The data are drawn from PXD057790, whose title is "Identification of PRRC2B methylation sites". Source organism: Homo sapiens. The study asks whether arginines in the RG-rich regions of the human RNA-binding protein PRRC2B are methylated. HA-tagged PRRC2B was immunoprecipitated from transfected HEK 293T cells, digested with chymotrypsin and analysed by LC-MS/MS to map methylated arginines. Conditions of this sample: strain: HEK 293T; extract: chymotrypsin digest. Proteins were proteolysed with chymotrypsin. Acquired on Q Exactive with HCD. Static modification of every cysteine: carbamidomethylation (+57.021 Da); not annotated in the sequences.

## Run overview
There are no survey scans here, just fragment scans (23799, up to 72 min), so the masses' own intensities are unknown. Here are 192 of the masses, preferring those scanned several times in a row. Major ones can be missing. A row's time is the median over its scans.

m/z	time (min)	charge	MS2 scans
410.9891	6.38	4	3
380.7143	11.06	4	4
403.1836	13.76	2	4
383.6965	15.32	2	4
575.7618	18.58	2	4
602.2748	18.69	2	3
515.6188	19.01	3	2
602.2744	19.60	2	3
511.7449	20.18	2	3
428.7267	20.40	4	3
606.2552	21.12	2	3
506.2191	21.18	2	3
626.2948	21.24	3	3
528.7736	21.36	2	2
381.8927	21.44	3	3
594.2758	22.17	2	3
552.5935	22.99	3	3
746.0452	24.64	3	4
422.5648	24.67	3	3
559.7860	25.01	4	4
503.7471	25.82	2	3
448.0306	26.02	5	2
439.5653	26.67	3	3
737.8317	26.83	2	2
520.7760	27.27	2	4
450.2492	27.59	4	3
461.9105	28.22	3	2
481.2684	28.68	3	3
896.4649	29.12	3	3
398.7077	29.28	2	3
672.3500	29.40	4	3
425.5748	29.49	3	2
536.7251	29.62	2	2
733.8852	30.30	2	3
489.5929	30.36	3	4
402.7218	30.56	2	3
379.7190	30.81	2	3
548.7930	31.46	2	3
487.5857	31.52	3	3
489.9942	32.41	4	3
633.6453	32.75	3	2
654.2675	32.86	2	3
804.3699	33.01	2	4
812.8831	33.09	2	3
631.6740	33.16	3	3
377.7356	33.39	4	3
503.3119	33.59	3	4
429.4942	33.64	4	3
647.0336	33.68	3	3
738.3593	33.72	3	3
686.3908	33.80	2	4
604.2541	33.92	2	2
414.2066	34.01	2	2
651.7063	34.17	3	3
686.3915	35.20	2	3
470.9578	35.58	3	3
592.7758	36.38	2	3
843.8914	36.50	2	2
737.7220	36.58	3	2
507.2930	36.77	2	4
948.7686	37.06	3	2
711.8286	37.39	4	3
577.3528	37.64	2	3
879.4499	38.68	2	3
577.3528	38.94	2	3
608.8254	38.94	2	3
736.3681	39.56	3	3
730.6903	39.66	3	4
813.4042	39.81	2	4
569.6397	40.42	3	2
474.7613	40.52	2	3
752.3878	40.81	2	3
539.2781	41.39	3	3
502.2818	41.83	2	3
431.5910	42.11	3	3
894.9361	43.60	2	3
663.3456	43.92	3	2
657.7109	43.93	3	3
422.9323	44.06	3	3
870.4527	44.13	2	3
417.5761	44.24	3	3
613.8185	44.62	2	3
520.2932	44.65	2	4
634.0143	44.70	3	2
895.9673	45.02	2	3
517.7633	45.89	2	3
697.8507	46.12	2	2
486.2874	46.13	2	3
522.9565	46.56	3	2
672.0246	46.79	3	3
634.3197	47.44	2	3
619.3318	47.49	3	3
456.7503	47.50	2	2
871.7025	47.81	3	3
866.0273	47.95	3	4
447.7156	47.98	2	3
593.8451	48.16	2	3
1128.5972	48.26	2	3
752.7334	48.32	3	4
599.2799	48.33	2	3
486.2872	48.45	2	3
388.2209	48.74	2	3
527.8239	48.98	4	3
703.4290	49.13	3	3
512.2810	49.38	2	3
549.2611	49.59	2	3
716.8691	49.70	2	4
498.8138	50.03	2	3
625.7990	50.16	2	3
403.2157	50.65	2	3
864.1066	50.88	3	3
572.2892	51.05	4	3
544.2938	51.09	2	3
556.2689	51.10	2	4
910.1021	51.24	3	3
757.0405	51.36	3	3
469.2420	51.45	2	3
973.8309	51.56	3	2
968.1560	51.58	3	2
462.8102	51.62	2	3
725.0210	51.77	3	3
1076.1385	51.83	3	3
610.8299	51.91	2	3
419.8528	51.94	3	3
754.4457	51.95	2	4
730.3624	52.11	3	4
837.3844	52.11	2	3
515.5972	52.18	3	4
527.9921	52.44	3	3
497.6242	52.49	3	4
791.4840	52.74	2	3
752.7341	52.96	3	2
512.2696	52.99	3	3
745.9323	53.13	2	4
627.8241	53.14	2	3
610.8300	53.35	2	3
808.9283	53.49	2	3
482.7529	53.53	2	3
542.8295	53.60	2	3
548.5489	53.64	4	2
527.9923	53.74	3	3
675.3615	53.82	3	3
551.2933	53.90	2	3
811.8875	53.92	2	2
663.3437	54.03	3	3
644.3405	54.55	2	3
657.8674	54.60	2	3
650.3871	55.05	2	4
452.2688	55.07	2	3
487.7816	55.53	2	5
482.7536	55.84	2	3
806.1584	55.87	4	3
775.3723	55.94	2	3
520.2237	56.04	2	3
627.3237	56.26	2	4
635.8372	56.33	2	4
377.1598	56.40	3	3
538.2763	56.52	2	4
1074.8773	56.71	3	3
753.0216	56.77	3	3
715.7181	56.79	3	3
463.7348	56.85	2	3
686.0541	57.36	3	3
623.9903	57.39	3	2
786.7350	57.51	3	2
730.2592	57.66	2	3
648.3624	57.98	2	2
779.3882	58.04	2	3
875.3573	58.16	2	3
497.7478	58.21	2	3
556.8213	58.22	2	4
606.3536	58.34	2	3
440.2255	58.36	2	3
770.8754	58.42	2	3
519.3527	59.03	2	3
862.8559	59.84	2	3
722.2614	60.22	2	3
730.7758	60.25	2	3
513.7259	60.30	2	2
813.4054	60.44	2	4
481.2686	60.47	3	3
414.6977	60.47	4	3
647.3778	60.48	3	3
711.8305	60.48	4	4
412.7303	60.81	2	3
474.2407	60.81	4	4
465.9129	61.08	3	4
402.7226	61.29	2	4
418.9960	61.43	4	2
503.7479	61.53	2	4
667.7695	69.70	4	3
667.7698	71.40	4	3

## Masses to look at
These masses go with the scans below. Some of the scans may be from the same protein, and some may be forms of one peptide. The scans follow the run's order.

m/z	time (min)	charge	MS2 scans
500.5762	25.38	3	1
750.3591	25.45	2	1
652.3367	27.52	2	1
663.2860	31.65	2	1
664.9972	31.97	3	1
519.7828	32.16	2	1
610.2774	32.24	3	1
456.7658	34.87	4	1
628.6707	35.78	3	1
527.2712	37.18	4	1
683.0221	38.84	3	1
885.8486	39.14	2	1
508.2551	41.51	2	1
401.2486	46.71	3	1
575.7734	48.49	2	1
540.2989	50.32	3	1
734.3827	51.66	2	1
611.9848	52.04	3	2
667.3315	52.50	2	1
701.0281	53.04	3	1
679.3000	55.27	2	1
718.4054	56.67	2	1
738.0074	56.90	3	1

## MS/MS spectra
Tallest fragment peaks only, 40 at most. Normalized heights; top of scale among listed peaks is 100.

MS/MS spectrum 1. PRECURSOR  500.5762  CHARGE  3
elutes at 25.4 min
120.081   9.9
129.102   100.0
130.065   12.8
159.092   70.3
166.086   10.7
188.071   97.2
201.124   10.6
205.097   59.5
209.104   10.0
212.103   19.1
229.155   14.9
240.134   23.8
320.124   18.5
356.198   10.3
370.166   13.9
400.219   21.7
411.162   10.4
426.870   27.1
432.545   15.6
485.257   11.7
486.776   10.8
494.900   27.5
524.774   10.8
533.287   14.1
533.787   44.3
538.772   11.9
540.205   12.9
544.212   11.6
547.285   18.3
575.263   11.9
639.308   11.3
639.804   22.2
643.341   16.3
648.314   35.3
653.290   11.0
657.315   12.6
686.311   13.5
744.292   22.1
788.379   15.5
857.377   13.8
Candidate peptides:
* KEEQKLEAHSDW (99%)
Peaks accounted for:
159.092  Imm-W
205.097  y1
209.104  int(AH)
240.134  b2-H2O
320.124  y2
411.162  int(AHSD)
494.900  precursor-NH3 3+
538.772  b9-NH3 2+
544.212  y4
547.285  b9 2+
639.308  b11-H2O 2+
639.804  b11-NH3 2+
643.341  b5
648.314  b11 2+
686.311  y11 2+
744.292  y6
857.377  y7

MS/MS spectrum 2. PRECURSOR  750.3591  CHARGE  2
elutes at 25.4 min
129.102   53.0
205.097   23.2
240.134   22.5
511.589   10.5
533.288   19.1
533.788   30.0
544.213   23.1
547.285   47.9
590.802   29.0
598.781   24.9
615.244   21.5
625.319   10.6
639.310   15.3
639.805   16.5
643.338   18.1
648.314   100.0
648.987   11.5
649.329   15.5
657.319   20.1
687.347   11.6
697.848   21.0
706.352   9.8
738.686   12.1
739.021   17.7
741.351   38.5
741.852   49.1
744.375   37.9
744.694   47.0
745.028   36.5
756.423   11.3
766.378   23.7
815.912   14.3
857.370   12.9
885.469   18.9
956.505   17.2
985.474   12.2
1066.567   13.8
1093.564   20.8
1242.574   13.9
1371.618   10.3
Same neutral mass as scan 1, at another charge and at about the same time. Shared peaks include scan 1's b5, b9 2+, b11 2+, y1, y4 and y7.
Candidate peptides:
* KEEQKLEAHSDW (99%)
Peaks accounted for:
205.097  y1
240.134  b2-H2O
544.213  y4
547.285  b9 2+
590.802  b10 2+
639.310  b11-H2O 2+
639.805  b11-NH3 2+
643.338  b5
648.314  b11 2+
741.351  precursor-H2O 2+
741.852  precursor-NH3 2+
756.423  b6
857.370  y7
885.469  b7
956.505  b8
985.474  y8
1093.564  b9
1242.574  y10
1371.618  y11

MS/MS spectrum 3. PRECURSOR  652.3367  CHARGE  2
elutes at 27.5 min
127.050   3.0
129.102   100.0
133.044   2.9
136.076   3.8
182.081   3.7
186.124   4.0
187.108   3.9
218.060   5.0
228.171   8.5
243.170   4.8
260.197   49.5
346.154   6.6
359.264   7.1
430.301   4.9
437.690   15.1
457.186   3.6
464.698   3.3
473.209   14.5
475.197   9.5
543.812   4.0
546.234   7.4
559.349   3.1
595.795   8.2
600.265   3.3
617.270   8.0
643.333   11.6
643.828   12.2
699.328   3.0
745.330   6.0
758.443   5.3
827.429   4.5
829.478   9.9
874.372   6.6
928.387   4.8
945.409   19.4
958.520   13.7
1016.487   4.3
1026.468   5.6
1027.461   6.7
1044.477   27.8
Candidate peptides:
* CGKEAAQEAVKL (99%)
Peaks accounted for:
133.044  a1
186.124  int(GK)
218.060  b2
228.171  int(VK)
243.170  y2-NH3
260.197  y2
346.154  b3
359.264  y3
430.301  y4
437.690  b8 2+
457.186  b4-H2O
464.698  b9-NH3 2+
473.209  b9 2+
475.197  b4
543.812  y10 2+
546.234  b5
559.349  y5
617.270  b6
643.333  precursor-H2O 2+
643.828  precursor-NH3 2+
745.330  b7
758.443  y7
829.478  y8
874.372  b8
928.387  b9-NH3
945.409  b9
958.520  y9
1016.487  a10
1026.468  b10-H2O
1044.477  b10

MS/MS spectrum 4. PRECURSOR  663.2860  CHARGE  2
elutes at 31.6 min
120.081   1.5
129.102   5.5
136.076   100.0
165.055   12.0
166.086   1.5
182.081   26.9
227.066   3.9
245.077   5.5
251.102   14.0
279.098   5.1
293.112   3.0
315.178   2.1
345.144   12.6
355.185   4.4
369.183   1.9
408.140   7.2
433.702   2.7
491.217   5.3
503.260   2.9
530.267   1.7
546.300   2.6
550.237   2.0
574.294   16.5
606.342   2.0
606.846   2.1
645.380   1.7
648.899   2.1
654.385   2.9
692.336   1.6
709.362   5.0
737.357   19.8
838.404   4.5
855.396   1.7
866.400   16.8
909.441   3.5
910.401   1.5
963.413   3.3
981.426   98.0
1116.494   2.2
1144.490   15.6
Candidate peptides:
* ASRSTAYEDYY (99%)
Peaks accounted for:
136.076  Imm-Y
182.081  y1
227.066  int(ED-H2O)
245.077  int(ED)
251.102  int(DY-CO)
279.098  int(DY)
293.112  int(YE)
315.178  b3
345.144  y2
369.183  b7 2+
408.140  int(YED)
433.702  b8 2+
491.217  b9 2+
503.260  b5
546.300  a6
574.294  b6
709.362  a7
737.357  b7
838.404  a8
866.400  b8
963.413  b9-H2O
981.426  b9
1116.494  a10
1144.490  b10

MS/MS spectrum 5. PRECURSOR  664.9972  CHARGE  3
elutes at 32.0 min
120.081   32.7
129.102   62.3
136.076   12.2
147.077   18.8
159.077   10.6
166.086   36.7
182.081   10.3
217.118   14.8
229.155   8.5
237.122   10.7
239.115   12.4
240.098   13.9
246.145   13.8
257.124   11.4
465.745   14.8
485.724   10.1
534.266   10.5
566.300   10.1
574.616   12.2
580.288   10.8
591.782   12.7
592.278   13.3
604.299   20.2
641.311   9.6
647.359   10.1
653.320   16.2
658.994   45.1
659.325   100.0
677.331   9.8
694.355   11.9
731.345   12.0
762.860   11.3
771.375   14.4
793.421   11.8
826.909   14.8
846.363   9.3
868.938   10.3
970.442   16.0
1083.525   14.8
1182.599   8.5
Candidate peptides:
* QQFKESDLSHVQNKSAF (99%)
Peaks accounted for:
120.081  Imm-F
159.077  int(SA)
166.086  y1
237.122  y2
239.115  b2-H2O
240.098  b2-NH3
257.124  b2
465.745  y8 2+
566.300  y5
591.782  b10-H2O 2+
592.278  b10-NH3 2+
641.311  b11-H2O 2+
658.994  precursor-H2O 3+
659.325  precursor-NH3 3+
677.331  y6-NH3
694.355  y6
731.345  y13 2+
762.860  b13-NH3 2+
771.375  b13 2+
793.421  y7
826.909  b14-NH3 2+
846.363  b7-NH3
868.938  y15 2+

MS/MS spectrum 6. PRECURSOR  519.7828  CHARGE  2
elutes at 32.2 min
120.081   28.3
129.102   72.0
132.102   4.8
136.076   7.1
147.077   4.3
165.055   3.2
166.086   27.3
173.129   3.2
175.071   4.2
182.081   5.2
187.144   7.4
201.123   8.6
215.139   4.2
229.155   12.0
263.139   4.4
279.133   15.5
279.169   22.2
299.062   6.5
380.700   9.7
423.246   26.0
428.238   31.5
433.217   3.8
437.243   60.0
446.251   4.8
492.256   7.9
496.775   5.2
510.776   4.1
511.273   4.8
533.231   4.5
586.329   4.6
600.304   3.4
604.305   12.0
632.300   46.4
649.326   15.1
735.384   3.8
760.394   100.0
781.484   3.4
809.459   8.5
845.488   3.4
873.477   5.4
Candidate peptides:
* SSDRSVKIF (99%)
Peaks accounted for:
120.081  Imm-F
147.077  a2
166.086  y1
175.071  b2
279.169  y2
380.700  b7 2+
428.238  b8-H2O 2+
437.243  b8 2+
510.776  precursor-H2O 2+
511.273  precursor-NH3 2+
533.231  b5
604.305  a6
632.300  b6
760.394  b7
845.488  a8
873.477  b8

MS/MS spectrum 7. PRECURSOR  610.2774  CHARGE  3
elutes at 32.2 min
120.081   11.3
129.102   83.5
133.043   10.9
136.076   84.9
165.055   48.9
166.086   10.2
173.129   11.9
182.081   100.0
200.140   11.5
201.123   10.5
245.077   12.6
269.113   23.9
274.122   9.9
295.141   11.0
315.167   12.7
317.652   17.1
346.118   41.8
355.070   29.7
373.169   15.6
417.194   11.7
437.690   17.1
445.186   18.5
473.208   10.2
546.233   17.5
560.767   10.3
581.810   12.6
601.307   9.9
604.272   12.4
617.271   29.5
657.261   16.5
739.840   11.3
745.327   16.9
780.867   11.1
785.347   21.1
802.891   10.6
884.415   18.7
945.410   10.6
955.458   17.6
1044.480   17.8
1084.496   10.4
Compared with scan 3, this peptide measures about 525.15 Da heavier. The peaks in common include that scan's b5, b6, b7, b8 2+, b9, b9 2+ and b10. Shifted by that mass: that scan's y2 to 785.347 (y6 here), y3 to 884.415 (y7 here), y4 to 955.458 (y8 here), y5 to 1084.496 (y9 here).
Candidate peptides:
* CGKEAAQEAVKLCDSY (99%)
Peaks accounted for:
133.043  a1
136.076  Imm-Y
182.081  y1
269.113  y2
274.122  int(LC)
315.167  int(GKE)
373.169  b7 2+
437.690  b8 2+
473.208  b9 2+
546.233  b5
604.272  precursor-H2O 3+
617.271  b6
657.261  y5
745.327  b7
780.867  b14 2+
785.347  y6
884.415  y7
945.410  b9
955.458  y8
1044.480  b10
1084.496  y9

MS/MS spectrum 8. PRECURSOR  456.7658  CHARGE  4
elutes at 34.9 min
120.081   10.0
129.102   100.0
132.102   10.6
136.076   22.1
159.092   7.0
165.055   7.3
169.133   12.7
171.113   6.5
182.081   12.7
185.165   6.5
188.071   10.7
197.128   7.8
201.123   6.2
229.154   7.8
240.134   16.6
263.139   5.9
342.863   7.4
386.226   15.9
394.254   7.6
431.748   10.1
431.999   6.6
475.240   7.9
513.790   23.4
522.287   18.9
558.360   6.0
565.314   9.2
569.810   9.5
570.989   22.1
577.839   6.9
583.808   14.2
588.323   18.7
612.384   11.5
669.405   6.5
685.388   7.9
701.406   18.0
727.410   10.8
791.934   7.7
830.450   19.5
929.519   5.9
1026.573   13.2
Candidate peptides:
* IKEGLEKPVEIIRHY (99%)
Peaks accounted for:
136.076  Imm-Y
182.081  y1
342.863  y8 3+
475.240  y3
513.790  y8 2+
570.989  y14 3+
577.839  y9 2+
588.323  y4
701.406  y5
727.410  y12 2+
791.934  y13 2+
830.450  y6
929.519  y7
1026.573  y8

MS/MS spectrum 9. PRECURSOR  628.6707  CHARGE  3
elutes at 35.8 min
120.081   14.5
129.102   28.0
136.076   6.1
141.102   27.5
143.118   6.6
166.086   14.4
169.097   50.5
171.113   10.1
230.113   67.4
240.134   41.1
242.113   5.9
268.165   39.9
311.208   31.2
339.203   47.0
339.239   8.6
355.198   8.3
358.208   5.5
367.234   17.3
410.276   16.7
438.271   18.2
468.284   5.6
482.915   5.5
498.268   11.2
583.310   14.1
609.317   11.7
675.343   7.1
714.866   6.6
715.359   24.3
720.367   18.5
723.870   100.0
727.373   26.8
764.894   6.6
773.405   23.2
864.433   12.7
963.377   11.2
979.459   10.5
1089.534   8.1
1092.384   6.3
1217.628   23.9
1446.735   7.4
Candidate peptides:
* APAVVPGSLIDHPSGQKPN (99%)
Peaks accounted for:
141.102  a2
143.118  int(AV-CO)
169.097  b2
171.113  int(AV)
230.113  y2
240.134  b3
242.113  int(PGS)
268.165  int(PAV)
311.208  a4
339.203  b4
355.198  int(PGSL)
358.208  y3
367.234  int(PAVV)
410.276  a5
438.271  b5
468.284  int(PGSLI)
498.268  int(PSGQK)
583.310  int(PGSLID)
675.343  y13 2+
714.866  y14-H2O 2+
715.359  y14-NH3 2+
723.870  y14 2+
727.373  y7
764.894  y15-NH3 2+
773.405  y15 2+
864.433  y8
979.459  y9
1446.735  y14

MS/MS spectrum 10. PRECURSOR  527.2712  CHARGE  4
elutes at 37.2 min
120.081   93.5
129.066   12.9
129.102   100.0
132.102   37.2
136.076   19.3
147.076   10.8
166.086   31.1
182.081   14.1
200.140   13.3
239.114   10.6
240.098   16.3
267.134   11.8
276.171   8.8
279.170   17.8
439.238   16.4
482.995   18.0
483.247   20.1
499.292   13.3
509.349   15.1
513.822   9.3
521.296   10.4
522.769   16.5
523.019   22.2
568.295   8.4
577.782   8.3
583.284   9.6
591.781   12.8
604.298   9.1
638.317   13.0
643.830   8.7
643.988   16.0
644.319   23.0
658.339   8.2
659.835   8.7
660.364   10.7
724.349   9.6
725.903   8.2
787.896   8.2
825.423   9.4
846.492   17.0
Candidate peptides:
* QQFKESDLSHVQNKSAFL (60%)
Peaks accounted for:
120.081  Imm-F
132.102  y1
239.114  b2-H2O
240.098  b2-NH3
279.170  y2
522.769  precursor-H2O 4+
523.019  precursor-NH3 4+
568.295  y15 3+
591.781  b10-H2O 2+
787.896  y14 2+

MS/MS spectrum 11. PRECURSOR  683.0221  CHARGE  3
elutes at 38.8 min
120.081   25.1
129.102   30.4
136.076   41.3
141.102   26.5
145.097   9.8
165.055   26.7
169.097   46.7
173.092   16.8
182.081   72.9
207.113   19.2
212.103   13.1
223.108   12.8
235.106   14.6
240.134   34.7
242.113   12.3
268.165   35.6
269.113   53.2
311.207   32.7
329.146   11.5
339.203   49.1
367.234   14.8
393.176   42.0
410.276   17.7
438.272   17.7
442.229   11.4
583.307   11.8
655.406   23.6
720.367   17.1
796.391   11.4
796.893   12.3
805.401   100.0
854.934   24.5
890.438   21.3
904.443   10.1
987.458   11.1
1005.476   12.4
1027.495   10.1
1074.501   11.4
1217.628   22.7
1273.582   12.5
Against scan 9, this peptide measures about 163.05 Da heavier. The peaks in common include that scan's b2, b3, b4 and b5. Moved by the same mass, divided by the ion's charge: scan 9's y2 to 393.176 (y3 here), y7 to 890.438 (y8 here), y8 to 1027.495 (y9 here), y14 2+ to 805.401 (y15 2+ here), y15 2+ to 854.934 (y16 2+ here).
Candidate peptides:
* APAVVPGSLIDHPSGQKPNY (90%)
Peaks accounted for:
136.076  Imm-Y
141.102  a2
169.097  b2
182.081  y1
212.103  int(PN)
240.134  b3
242.113  int(PGS)
268.165  int(PAV)
311.207  a4
339.203  b4
367.234  int(PAVV)
393.176  y3
410.276  a5
438.272  b5
583.307  int(PGSLID)
796.391  y15-H2O 2+
796.893  y15-NH3 2+
805.401  y15 2+
854.934  y16 2+
890.438  y8
1027.495  y9

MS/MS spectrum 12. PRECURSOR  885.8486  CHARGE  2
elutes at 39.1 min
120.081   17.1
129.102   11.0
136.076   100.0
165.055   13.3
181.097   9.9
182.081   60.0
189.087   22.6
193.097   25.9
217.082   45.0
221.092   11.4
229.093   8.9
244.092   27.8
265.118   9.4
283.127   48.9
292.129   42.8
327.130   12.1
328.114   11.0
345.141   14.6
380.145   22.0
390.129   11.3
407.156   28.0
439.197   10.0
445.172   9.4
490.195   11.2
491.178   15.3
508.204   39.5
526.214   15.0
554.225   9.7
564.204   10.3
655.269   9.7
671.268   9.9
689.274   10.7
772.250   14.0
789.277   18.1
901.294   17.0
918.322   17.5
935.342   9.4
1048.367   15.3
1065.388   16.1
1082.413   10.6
Candidate peptides:
* GYNNDNQEFYQDTY (99%)
Peaks accounted for:
120.081  Imm-F
136.076  Imm-Y
182.081  y1
189.087  int(DT-CO)
193.097  a2
217.082  int(DT)
221.092  b2
229.093  int(NN)
244.092  int(QD)
265.118  y2-H2O
283.127  y2
292.129  int(YQ)
327.130  int(QDT-H2O)
345.141  int(QDT)
380.145  y3-H2O
407.156  int(YQD)
439.197  int(FYQ)
508.204  y4-H2O
526.214  y4
554.225  int(FYQD)
564.204  b5
671.268  y5-H2O
689.274  y5
789.277  b7-NH3
918.322  b8-NH3
935.342  b8
1065.388  b9-NH3
1082.413  b9

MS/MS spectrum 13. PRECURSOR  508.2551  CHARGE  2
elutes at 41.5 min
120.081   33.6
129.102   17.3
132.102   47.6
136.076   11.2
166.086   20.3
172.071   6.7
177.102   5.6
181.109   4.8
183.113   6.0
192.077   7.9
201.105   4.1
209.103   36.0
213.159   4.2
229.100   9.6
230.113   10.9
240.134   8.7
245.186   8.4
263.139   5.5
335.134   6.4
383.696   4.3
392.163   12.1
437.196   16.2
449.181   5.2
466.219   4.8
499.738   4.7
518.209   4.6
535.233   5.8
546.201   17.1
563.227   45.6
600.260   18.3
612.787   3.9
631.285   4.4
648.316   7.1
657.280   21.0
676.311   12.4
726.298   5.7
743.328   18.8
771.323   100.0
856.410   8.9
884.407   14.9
Candidate peptides:
* AHPMYGNIL (98%)
Peaks accounted for:
132.102  y1
136.076  Imm-Y
172.071  int(GN)
181.109  a2
201.105  int(PM-CO)
209.103  b2
229.100  int(PM)
245.186  y2
335.134  int(YGN)
392.163  int(PMY)
437.196  b4
499.738  precursor-NH3 2+
563.227  int(PMYGN)
600.260  b5
657.280  b6
676.311  int(PMYGNI)
743.328  a7
771.323  b7
856.410  a8
884.407  b8

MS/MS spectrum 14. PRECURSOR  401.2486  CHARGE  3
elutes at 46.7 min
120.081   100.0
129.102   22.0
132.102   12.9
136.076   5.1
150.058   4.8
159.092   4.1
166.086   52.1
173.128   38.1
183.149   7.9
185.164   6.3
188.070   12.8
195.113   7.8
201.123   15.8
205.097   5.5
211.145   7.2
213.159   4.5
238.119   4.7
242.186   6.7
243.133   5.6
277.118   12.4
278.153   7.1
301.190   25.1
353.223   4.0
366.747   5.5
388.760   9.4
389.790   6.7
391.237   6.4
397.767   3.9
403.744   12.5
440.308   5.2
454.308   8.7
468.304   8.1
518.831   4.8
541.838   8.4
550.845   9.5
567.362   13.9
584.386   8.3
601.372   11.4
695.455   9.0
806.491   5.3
Candidate peptides:
* TPRLVKVLEF (98%)
Peaks accounted for:
120.081  Imm-F
166.086  y1
185.164  int(LV-CO)
213.159  int(LV)
243.133  int(LE)
277.118  y2-H2O
388.760  b7-H2O 2+
397.767  b7 2+
454.308  b8 2+
518.831  b9 2+
541.838  y9-H2O 2+
550.845  y9 2+
567.362  b5
601.372  precursor 2+
695.455  b6

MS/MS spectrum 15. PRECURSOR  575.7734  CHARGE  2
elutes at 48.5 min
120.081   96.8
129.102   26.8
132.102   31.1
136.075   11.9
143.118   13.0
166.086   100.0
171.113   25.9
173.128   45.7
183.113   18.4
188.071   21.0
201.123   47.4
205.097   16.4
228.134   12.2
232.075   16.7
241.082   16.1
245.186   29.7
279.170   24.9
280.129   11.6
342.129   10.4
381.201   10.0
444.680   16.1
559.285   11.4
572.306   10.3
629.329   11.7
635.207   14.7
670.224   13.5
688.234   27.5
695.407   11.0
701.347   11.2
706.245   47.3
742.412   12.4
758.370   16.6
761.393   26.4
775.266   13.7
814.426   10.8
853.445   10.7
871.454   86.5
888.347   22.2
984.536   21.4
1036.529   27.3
Candidate peptides:
* ACGSSDGAISLL (90%)
Peaks accounted for:
132.102  y1
232.075  b2
245.186  y2
635.207  b7
688.234  b8-H2O
706.245  b8
888.347  b10-H2O

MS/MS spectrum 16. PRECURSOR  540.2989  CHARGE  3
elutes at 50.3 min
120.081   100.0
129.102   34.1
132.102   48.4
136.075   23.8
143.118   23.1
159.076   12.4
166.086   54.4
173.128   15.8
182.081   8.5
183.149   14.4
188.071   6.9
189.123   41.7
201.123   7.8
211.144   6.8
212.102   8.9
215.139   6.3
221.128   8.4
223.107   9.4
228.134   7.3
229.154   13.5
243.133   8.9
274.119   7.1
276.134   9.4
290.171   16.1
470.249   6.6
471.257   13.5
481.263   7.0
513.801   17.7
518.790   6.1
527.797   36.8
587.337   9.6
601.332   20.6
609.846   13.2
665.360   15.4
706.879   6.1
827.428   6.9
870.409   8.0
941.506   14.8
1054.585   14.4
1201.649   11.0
Candidate peptides:
* KVAERLDEIFQTGL (90%)
Peaks accounted for:
120.081  Imm-F
132.102  y1
159.076  int(TG)
189.123  y2
211.144  b2-NH3
215.139  int(EI-CO)
243.133  int(EI)
276.134  int(FQ)
290.171  y3
471.257  b8 2+
518.790  b9-H2O 2+
527.797  b9 2+
601.332  b10 2+
665.360  b11 2+
706.879  b12-H2O 2+
941.506  b8
1054.585  b9
1201.649  b10

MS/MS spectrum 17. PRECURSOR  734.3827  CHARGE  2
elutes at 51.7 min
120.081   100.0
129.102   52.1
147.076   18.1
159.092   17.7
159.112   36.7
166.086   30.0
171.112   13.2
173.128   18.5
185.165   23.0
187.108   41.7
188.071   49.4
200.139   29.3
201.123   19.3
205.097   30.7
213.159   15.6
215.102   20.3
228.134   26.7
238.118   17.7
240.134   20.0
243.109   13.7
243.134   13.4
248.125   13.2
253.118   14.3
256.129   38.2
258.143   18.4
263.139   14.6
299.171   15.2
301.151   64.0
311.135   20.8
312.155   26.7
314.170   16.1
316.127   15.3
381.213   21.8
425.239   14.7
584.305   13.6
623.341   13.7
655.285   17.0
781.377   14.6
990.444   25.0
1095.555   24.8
Candidate peptides:
* ATTVTEEILEKSF (90%)
Peaks accounted for:
120.081  Imm-F
166.086  y1
253.118  y2
256.129  b3-H2O
381.213  y3
623.341  y5
1095.555  y9

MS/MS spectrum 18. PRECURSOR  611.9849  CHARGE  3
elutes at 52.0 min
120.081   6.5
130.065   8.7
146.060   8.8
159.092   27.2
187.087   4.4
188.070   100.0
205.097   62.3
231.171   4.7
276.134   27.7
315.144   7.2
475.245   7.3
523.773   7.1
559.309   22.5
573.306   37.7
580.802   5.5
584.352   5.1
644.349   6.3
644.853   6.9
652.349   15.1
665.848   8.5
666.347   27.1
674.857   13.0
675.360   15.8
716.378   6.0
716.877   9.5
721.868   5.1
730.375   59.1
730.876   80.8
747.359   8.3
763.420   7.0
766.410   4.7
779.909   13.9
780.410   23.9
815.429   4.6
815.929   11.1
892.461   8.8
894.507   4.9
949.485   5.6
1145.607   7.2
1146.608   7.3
Candidate peptides:
* IADLRGHEGPVWQVAW (99%)
Peaks accounted for:
159.092  Imm-W
187.087  y1-H2O
205.097  y1
276.134  y2
315.144  int(WQ)
475.245  b9 2+
523.773  b10 2+
573.306  b11 2+
666.347  b12 2+
721.868  b13-NH3 2+
730.375  b13 2+
730.876  b13 2+ isotope
763.420  b7
779.909  b14 2+
780.410  b14 2+ isotope
815.429  b15 2+
892.461  b8
949.485  b9
1145.607  b11
1146.608  b11 isotope

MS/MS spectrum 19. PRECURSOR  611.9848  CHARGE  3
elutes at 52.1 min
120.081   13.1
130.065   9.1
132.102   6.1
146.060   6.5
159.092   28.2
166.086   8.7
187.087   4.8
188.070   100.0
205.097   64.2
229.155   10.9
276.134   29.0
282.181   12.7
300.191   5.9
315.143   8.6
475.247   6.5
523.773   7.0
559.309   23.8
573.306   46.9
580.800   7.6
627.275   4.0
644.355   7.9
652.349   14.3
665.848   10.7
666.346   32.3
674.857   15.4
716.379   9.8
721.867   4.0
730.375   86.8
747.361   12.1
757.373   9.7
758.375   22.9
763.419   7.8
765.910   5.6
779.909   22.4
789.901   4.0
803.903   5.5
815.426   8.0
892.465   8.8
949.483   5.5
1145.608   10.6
Same precursor as scan 18 and at about the same time. Recurring here: scan 18's b11, b11 2+, b12 2+, b13 2+, b14 2+, b15 2+, y1 and y2.
Candidate peptides:
* IADLRGHEGPVWQVAW (99%)
Peaks accounted for:
159.092  Imm-W
187.087  y1-H2O
205.097  y1
276.134  y2
315.143  int(WQ)
475.247  b9 2+
523.773  b10 2+
573.306  b11 2+
666.346  b12 2+
721.867  b13-NH3 2+
730.375  b13 2+
763.419  b7
779.909  b14 2+
815.426  b15 2+
892.465  b8
949.483  b9
1145.608  b11

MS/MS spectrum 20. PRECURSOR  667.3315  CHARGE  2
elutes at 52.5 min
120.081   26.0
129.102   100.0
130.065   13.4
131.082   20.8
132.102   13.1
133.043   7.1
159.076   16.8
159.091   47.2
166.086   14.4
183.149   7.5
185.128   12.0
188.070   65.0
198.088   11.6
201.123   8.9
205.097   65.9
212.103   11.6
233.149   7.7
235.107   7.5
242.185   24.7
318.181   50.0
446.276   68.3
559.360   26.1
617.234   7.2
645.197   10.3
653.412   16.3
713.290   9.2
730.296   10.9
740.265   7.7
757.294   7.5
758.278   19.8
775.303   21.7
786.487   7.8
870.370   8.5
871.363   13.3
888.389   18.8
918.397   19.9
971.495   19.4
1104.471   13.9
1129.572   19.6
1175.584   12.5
Candidate peptides:
* ASGGCDNLIKLW (99%)
Peaks accounted for:
131.082  a2
133.043  Imm-C(cam)
159.076  b2
159.091  Imm-W
198.088  b3-H2O
205.097  y1
242.185  int(IK)
318.181  y2
446.276  y3
559.360  y4
645.197  b7-NH3
757.294  b8-H2O
758.278  b8-NH3
775.303  b8
786.487  y6
870.370  b9-H2O
871.363  b9-NH3
888.389  b9
1129.572  b11
1175.584  y10

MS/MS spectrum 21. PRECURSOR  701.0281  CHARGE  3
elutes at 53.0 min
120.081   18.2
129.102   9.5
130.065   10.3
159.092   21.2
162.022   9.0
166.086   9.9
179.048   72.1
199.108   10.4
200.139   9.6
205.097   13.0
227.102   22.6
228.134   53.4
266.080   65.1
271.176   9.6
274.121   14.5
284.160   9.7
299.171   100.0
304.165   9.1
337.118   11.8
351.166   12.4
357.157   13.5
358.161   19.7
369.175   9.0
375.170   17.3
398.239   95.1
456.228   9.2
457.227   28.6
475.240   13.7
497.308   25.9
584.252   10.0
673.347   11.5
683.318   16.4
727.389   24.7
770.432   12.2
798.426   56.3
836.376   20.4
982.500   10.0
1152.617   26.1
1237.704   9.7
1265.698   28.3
Candidate peptides:
* VRDVAWAPSIGLPTSTIASC (90%)
Peaks accounted for:
120.081  b2-NH3 2+
159.092  Imm-W
179.048  y1
266.080  y2
337.118  y3
727.389  b6
770.432  a7
798.426  b7
836.376  y8
1152.617  b11
1237.704  a12
1265.698  b12

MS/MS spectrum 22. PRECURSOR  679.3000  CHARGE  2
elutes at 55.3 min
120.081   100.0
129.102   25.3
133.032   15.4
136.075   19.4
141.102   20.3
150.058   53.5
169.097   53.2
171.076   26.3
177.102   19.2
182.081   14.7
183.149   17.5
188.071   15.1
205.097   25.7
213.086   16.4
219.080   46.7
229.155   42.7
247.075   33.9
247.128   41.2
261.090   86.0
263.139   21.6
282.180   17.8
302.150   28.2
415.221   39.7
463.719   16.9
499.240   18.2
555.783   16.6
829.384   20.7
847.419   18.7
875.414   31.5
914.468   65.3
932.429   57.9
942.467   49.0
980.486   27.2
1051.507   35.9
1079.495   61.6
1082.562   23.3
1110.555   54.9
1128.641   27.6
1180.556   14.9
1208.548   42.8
Candidate peptides:
* DMMVRELGFEM (99%)
Peaks accounted for:
120.081  Imm-F
150.058  y1
219.080  a2
247.075  b2
261.090  y2-H2O
847.419  a7
875.414  b7
932.429  b8
980.486  y8
1051.507  a9
1079.495  b9
1180.556  a10
1208.548  b10

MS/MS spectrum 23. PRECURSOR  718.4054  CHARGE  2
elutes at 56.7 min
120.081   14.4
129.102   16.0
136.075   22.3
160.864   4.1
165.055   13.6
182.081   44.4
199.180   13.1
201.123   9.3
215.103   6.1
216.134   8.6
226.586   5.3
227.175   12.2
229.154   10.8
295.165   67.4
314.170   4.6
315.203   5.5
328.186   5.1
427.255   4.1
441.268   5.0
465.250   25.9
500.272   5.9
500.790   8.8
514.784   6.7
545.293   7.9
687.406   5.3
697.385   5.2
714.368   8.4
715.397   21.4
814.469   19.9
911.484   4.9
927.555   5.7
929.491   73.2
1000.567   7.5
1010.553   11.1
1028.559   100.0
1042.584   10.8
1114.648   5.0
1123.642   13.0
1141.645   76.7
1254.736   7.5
Candidate peptides:
* SKVTEGLVDVILY (99%)
Peaks accounted for:
136.075  Imm-Y
182.081  y1
199.180  int(IL-CO)
201.123  int(VT)
215.103  int(VD)
216.134  b2
227.175  int(IL)
295.165  y2
314.170  int(VDV)
315.203  b3
328.186  int(LVD)
427.255  int(LVDV)
441.268  int(DVIL)
465.250  b9 2+
514.784  b10 2+
545.293  b5
687.406  a7
697.385  b7-H2O
715.397  b7
814.469  b8
911.484  b9-H2O
929.491  b9
1000.567  a10
1010.553  b10-H2O
1028.559  b10
1123.642  b11-H2O
1141.645  b11
1254.736  b12

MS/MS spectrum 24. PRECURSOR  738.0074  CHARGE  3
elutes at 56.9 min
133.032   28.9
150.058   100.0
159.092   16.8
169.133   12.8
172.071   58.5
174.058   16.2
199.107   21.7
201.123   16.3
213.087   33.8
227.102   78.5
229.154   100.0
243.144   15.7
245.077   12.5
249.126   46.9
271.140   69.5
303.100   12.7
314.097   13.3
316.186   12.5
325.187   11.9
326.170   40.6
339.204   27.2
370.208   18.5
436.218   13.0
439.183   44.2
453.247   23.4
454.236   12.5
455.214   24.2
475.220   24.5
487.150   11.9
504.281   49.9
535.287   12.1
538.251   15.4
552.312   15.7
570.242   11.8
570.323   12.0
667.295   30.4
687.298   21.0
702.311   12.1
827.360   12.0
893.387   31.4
Candidate peptides:
* GNVVTVEWADPVEEPDPEVM (90%)
Peaks accounted for:
150.058  y1
159.092  Imm-W
172.071  b2
243.144  a3
249.126  y2
271.140  b3
326.170  int(PVE)
370.208  b4
439.183  int(EPDP)
453.247  b5-H2O
455.214  int(PVEE)
475.220  y4
538.251  int(PDPEV)
552.312  b6-H2O
570.323  b6
667.295  int(PVEEPD)
687.298  y6

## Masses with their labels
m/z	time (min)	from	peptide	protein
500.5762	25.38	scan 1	KEEQKLEAHSDW	SEC13
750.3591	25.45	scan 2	KEEQKLEAHSDW	SEC13
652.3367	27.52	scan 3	CGKEAAQEAVKL	HNRNPR
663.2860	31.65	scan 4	ASRSTAYEDYY	HNRNPR
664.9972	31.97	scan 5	QQFKESDLSHVQNKSAF	HNRNPR
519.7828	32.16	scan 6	SSDRSVKIF	SEC13
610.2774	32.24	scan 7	CGKEAAQEAVKLCDSY	HNRNPR
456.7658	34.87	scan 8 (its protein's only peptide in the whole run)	IKEGLEKPVEIIRHY	DDX20 (rests on one peptide)
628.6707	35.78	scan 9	APAVVPGSLIDHPSGQKPN	SEC13
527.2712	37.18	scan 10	QQFKESDLSHVQNKSAFL (uncertain)	HNRNPR, if the peptide is right
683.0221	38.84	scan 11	APAVVPGSLIDHPSGQKPNY	SEC13
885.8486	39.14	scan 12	GYNNDNQEFYQDTY	HNRNPR
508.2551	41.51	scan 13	AHPMYGNIL	SEC13
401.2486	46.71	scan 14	TPRLVKVLEF	NOP14
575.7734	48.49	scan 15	ACGSSDGAISLL	SEC13
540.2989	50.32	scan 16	KVAERLDEIFQTGL	HNRNPR
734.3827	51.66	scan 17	ATTVTEEILEKSF	HNRNPR
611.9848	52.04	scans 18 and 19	IADLRGHEGPVWQVAW	SEC13
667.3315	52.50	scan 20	ASGGCDNLIKLW	SEC13
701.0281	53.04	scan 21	VRDVAWAPSIGLPTSTIASC	SEC13
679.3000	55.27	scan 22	DMMVRELGFEM	NOP14
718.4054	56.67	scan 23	SKVTEGLVDVILY	HNRNPR
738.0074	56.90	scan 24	GNVVTVEWADPVEEPDPEVM	HNRNPR

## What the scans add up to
- Scans 1, 2, 6, 9, 11, 13, 15, 18, 19, 20 and 21: 9 peptides of Protein SEC13 homolog (SEC13, P55735). These scans cover residues 32-40, 50-74, 121-132, 159-178, 183-194 and 203-234 of its 322 residues.
- Scans 3, 4, 5, 7, 12, 16, 17, 23 and 24: 9 peptides of Heterogeneous nuclear ribonucleoprotein R (HNRNPR, O43390). These scans cover residues 41-54, 81-97, 214-229, 267-279, 318-337, 349-361, 425-435 and 615-628 of its 633 residues. Scan 10 may belong here too.
- Scans 14 and 22: 2 peptides of Nucleolar protein 14 (NOP14, P78316). These scans cover residues 254-264 and 767-776 of its 857 residues.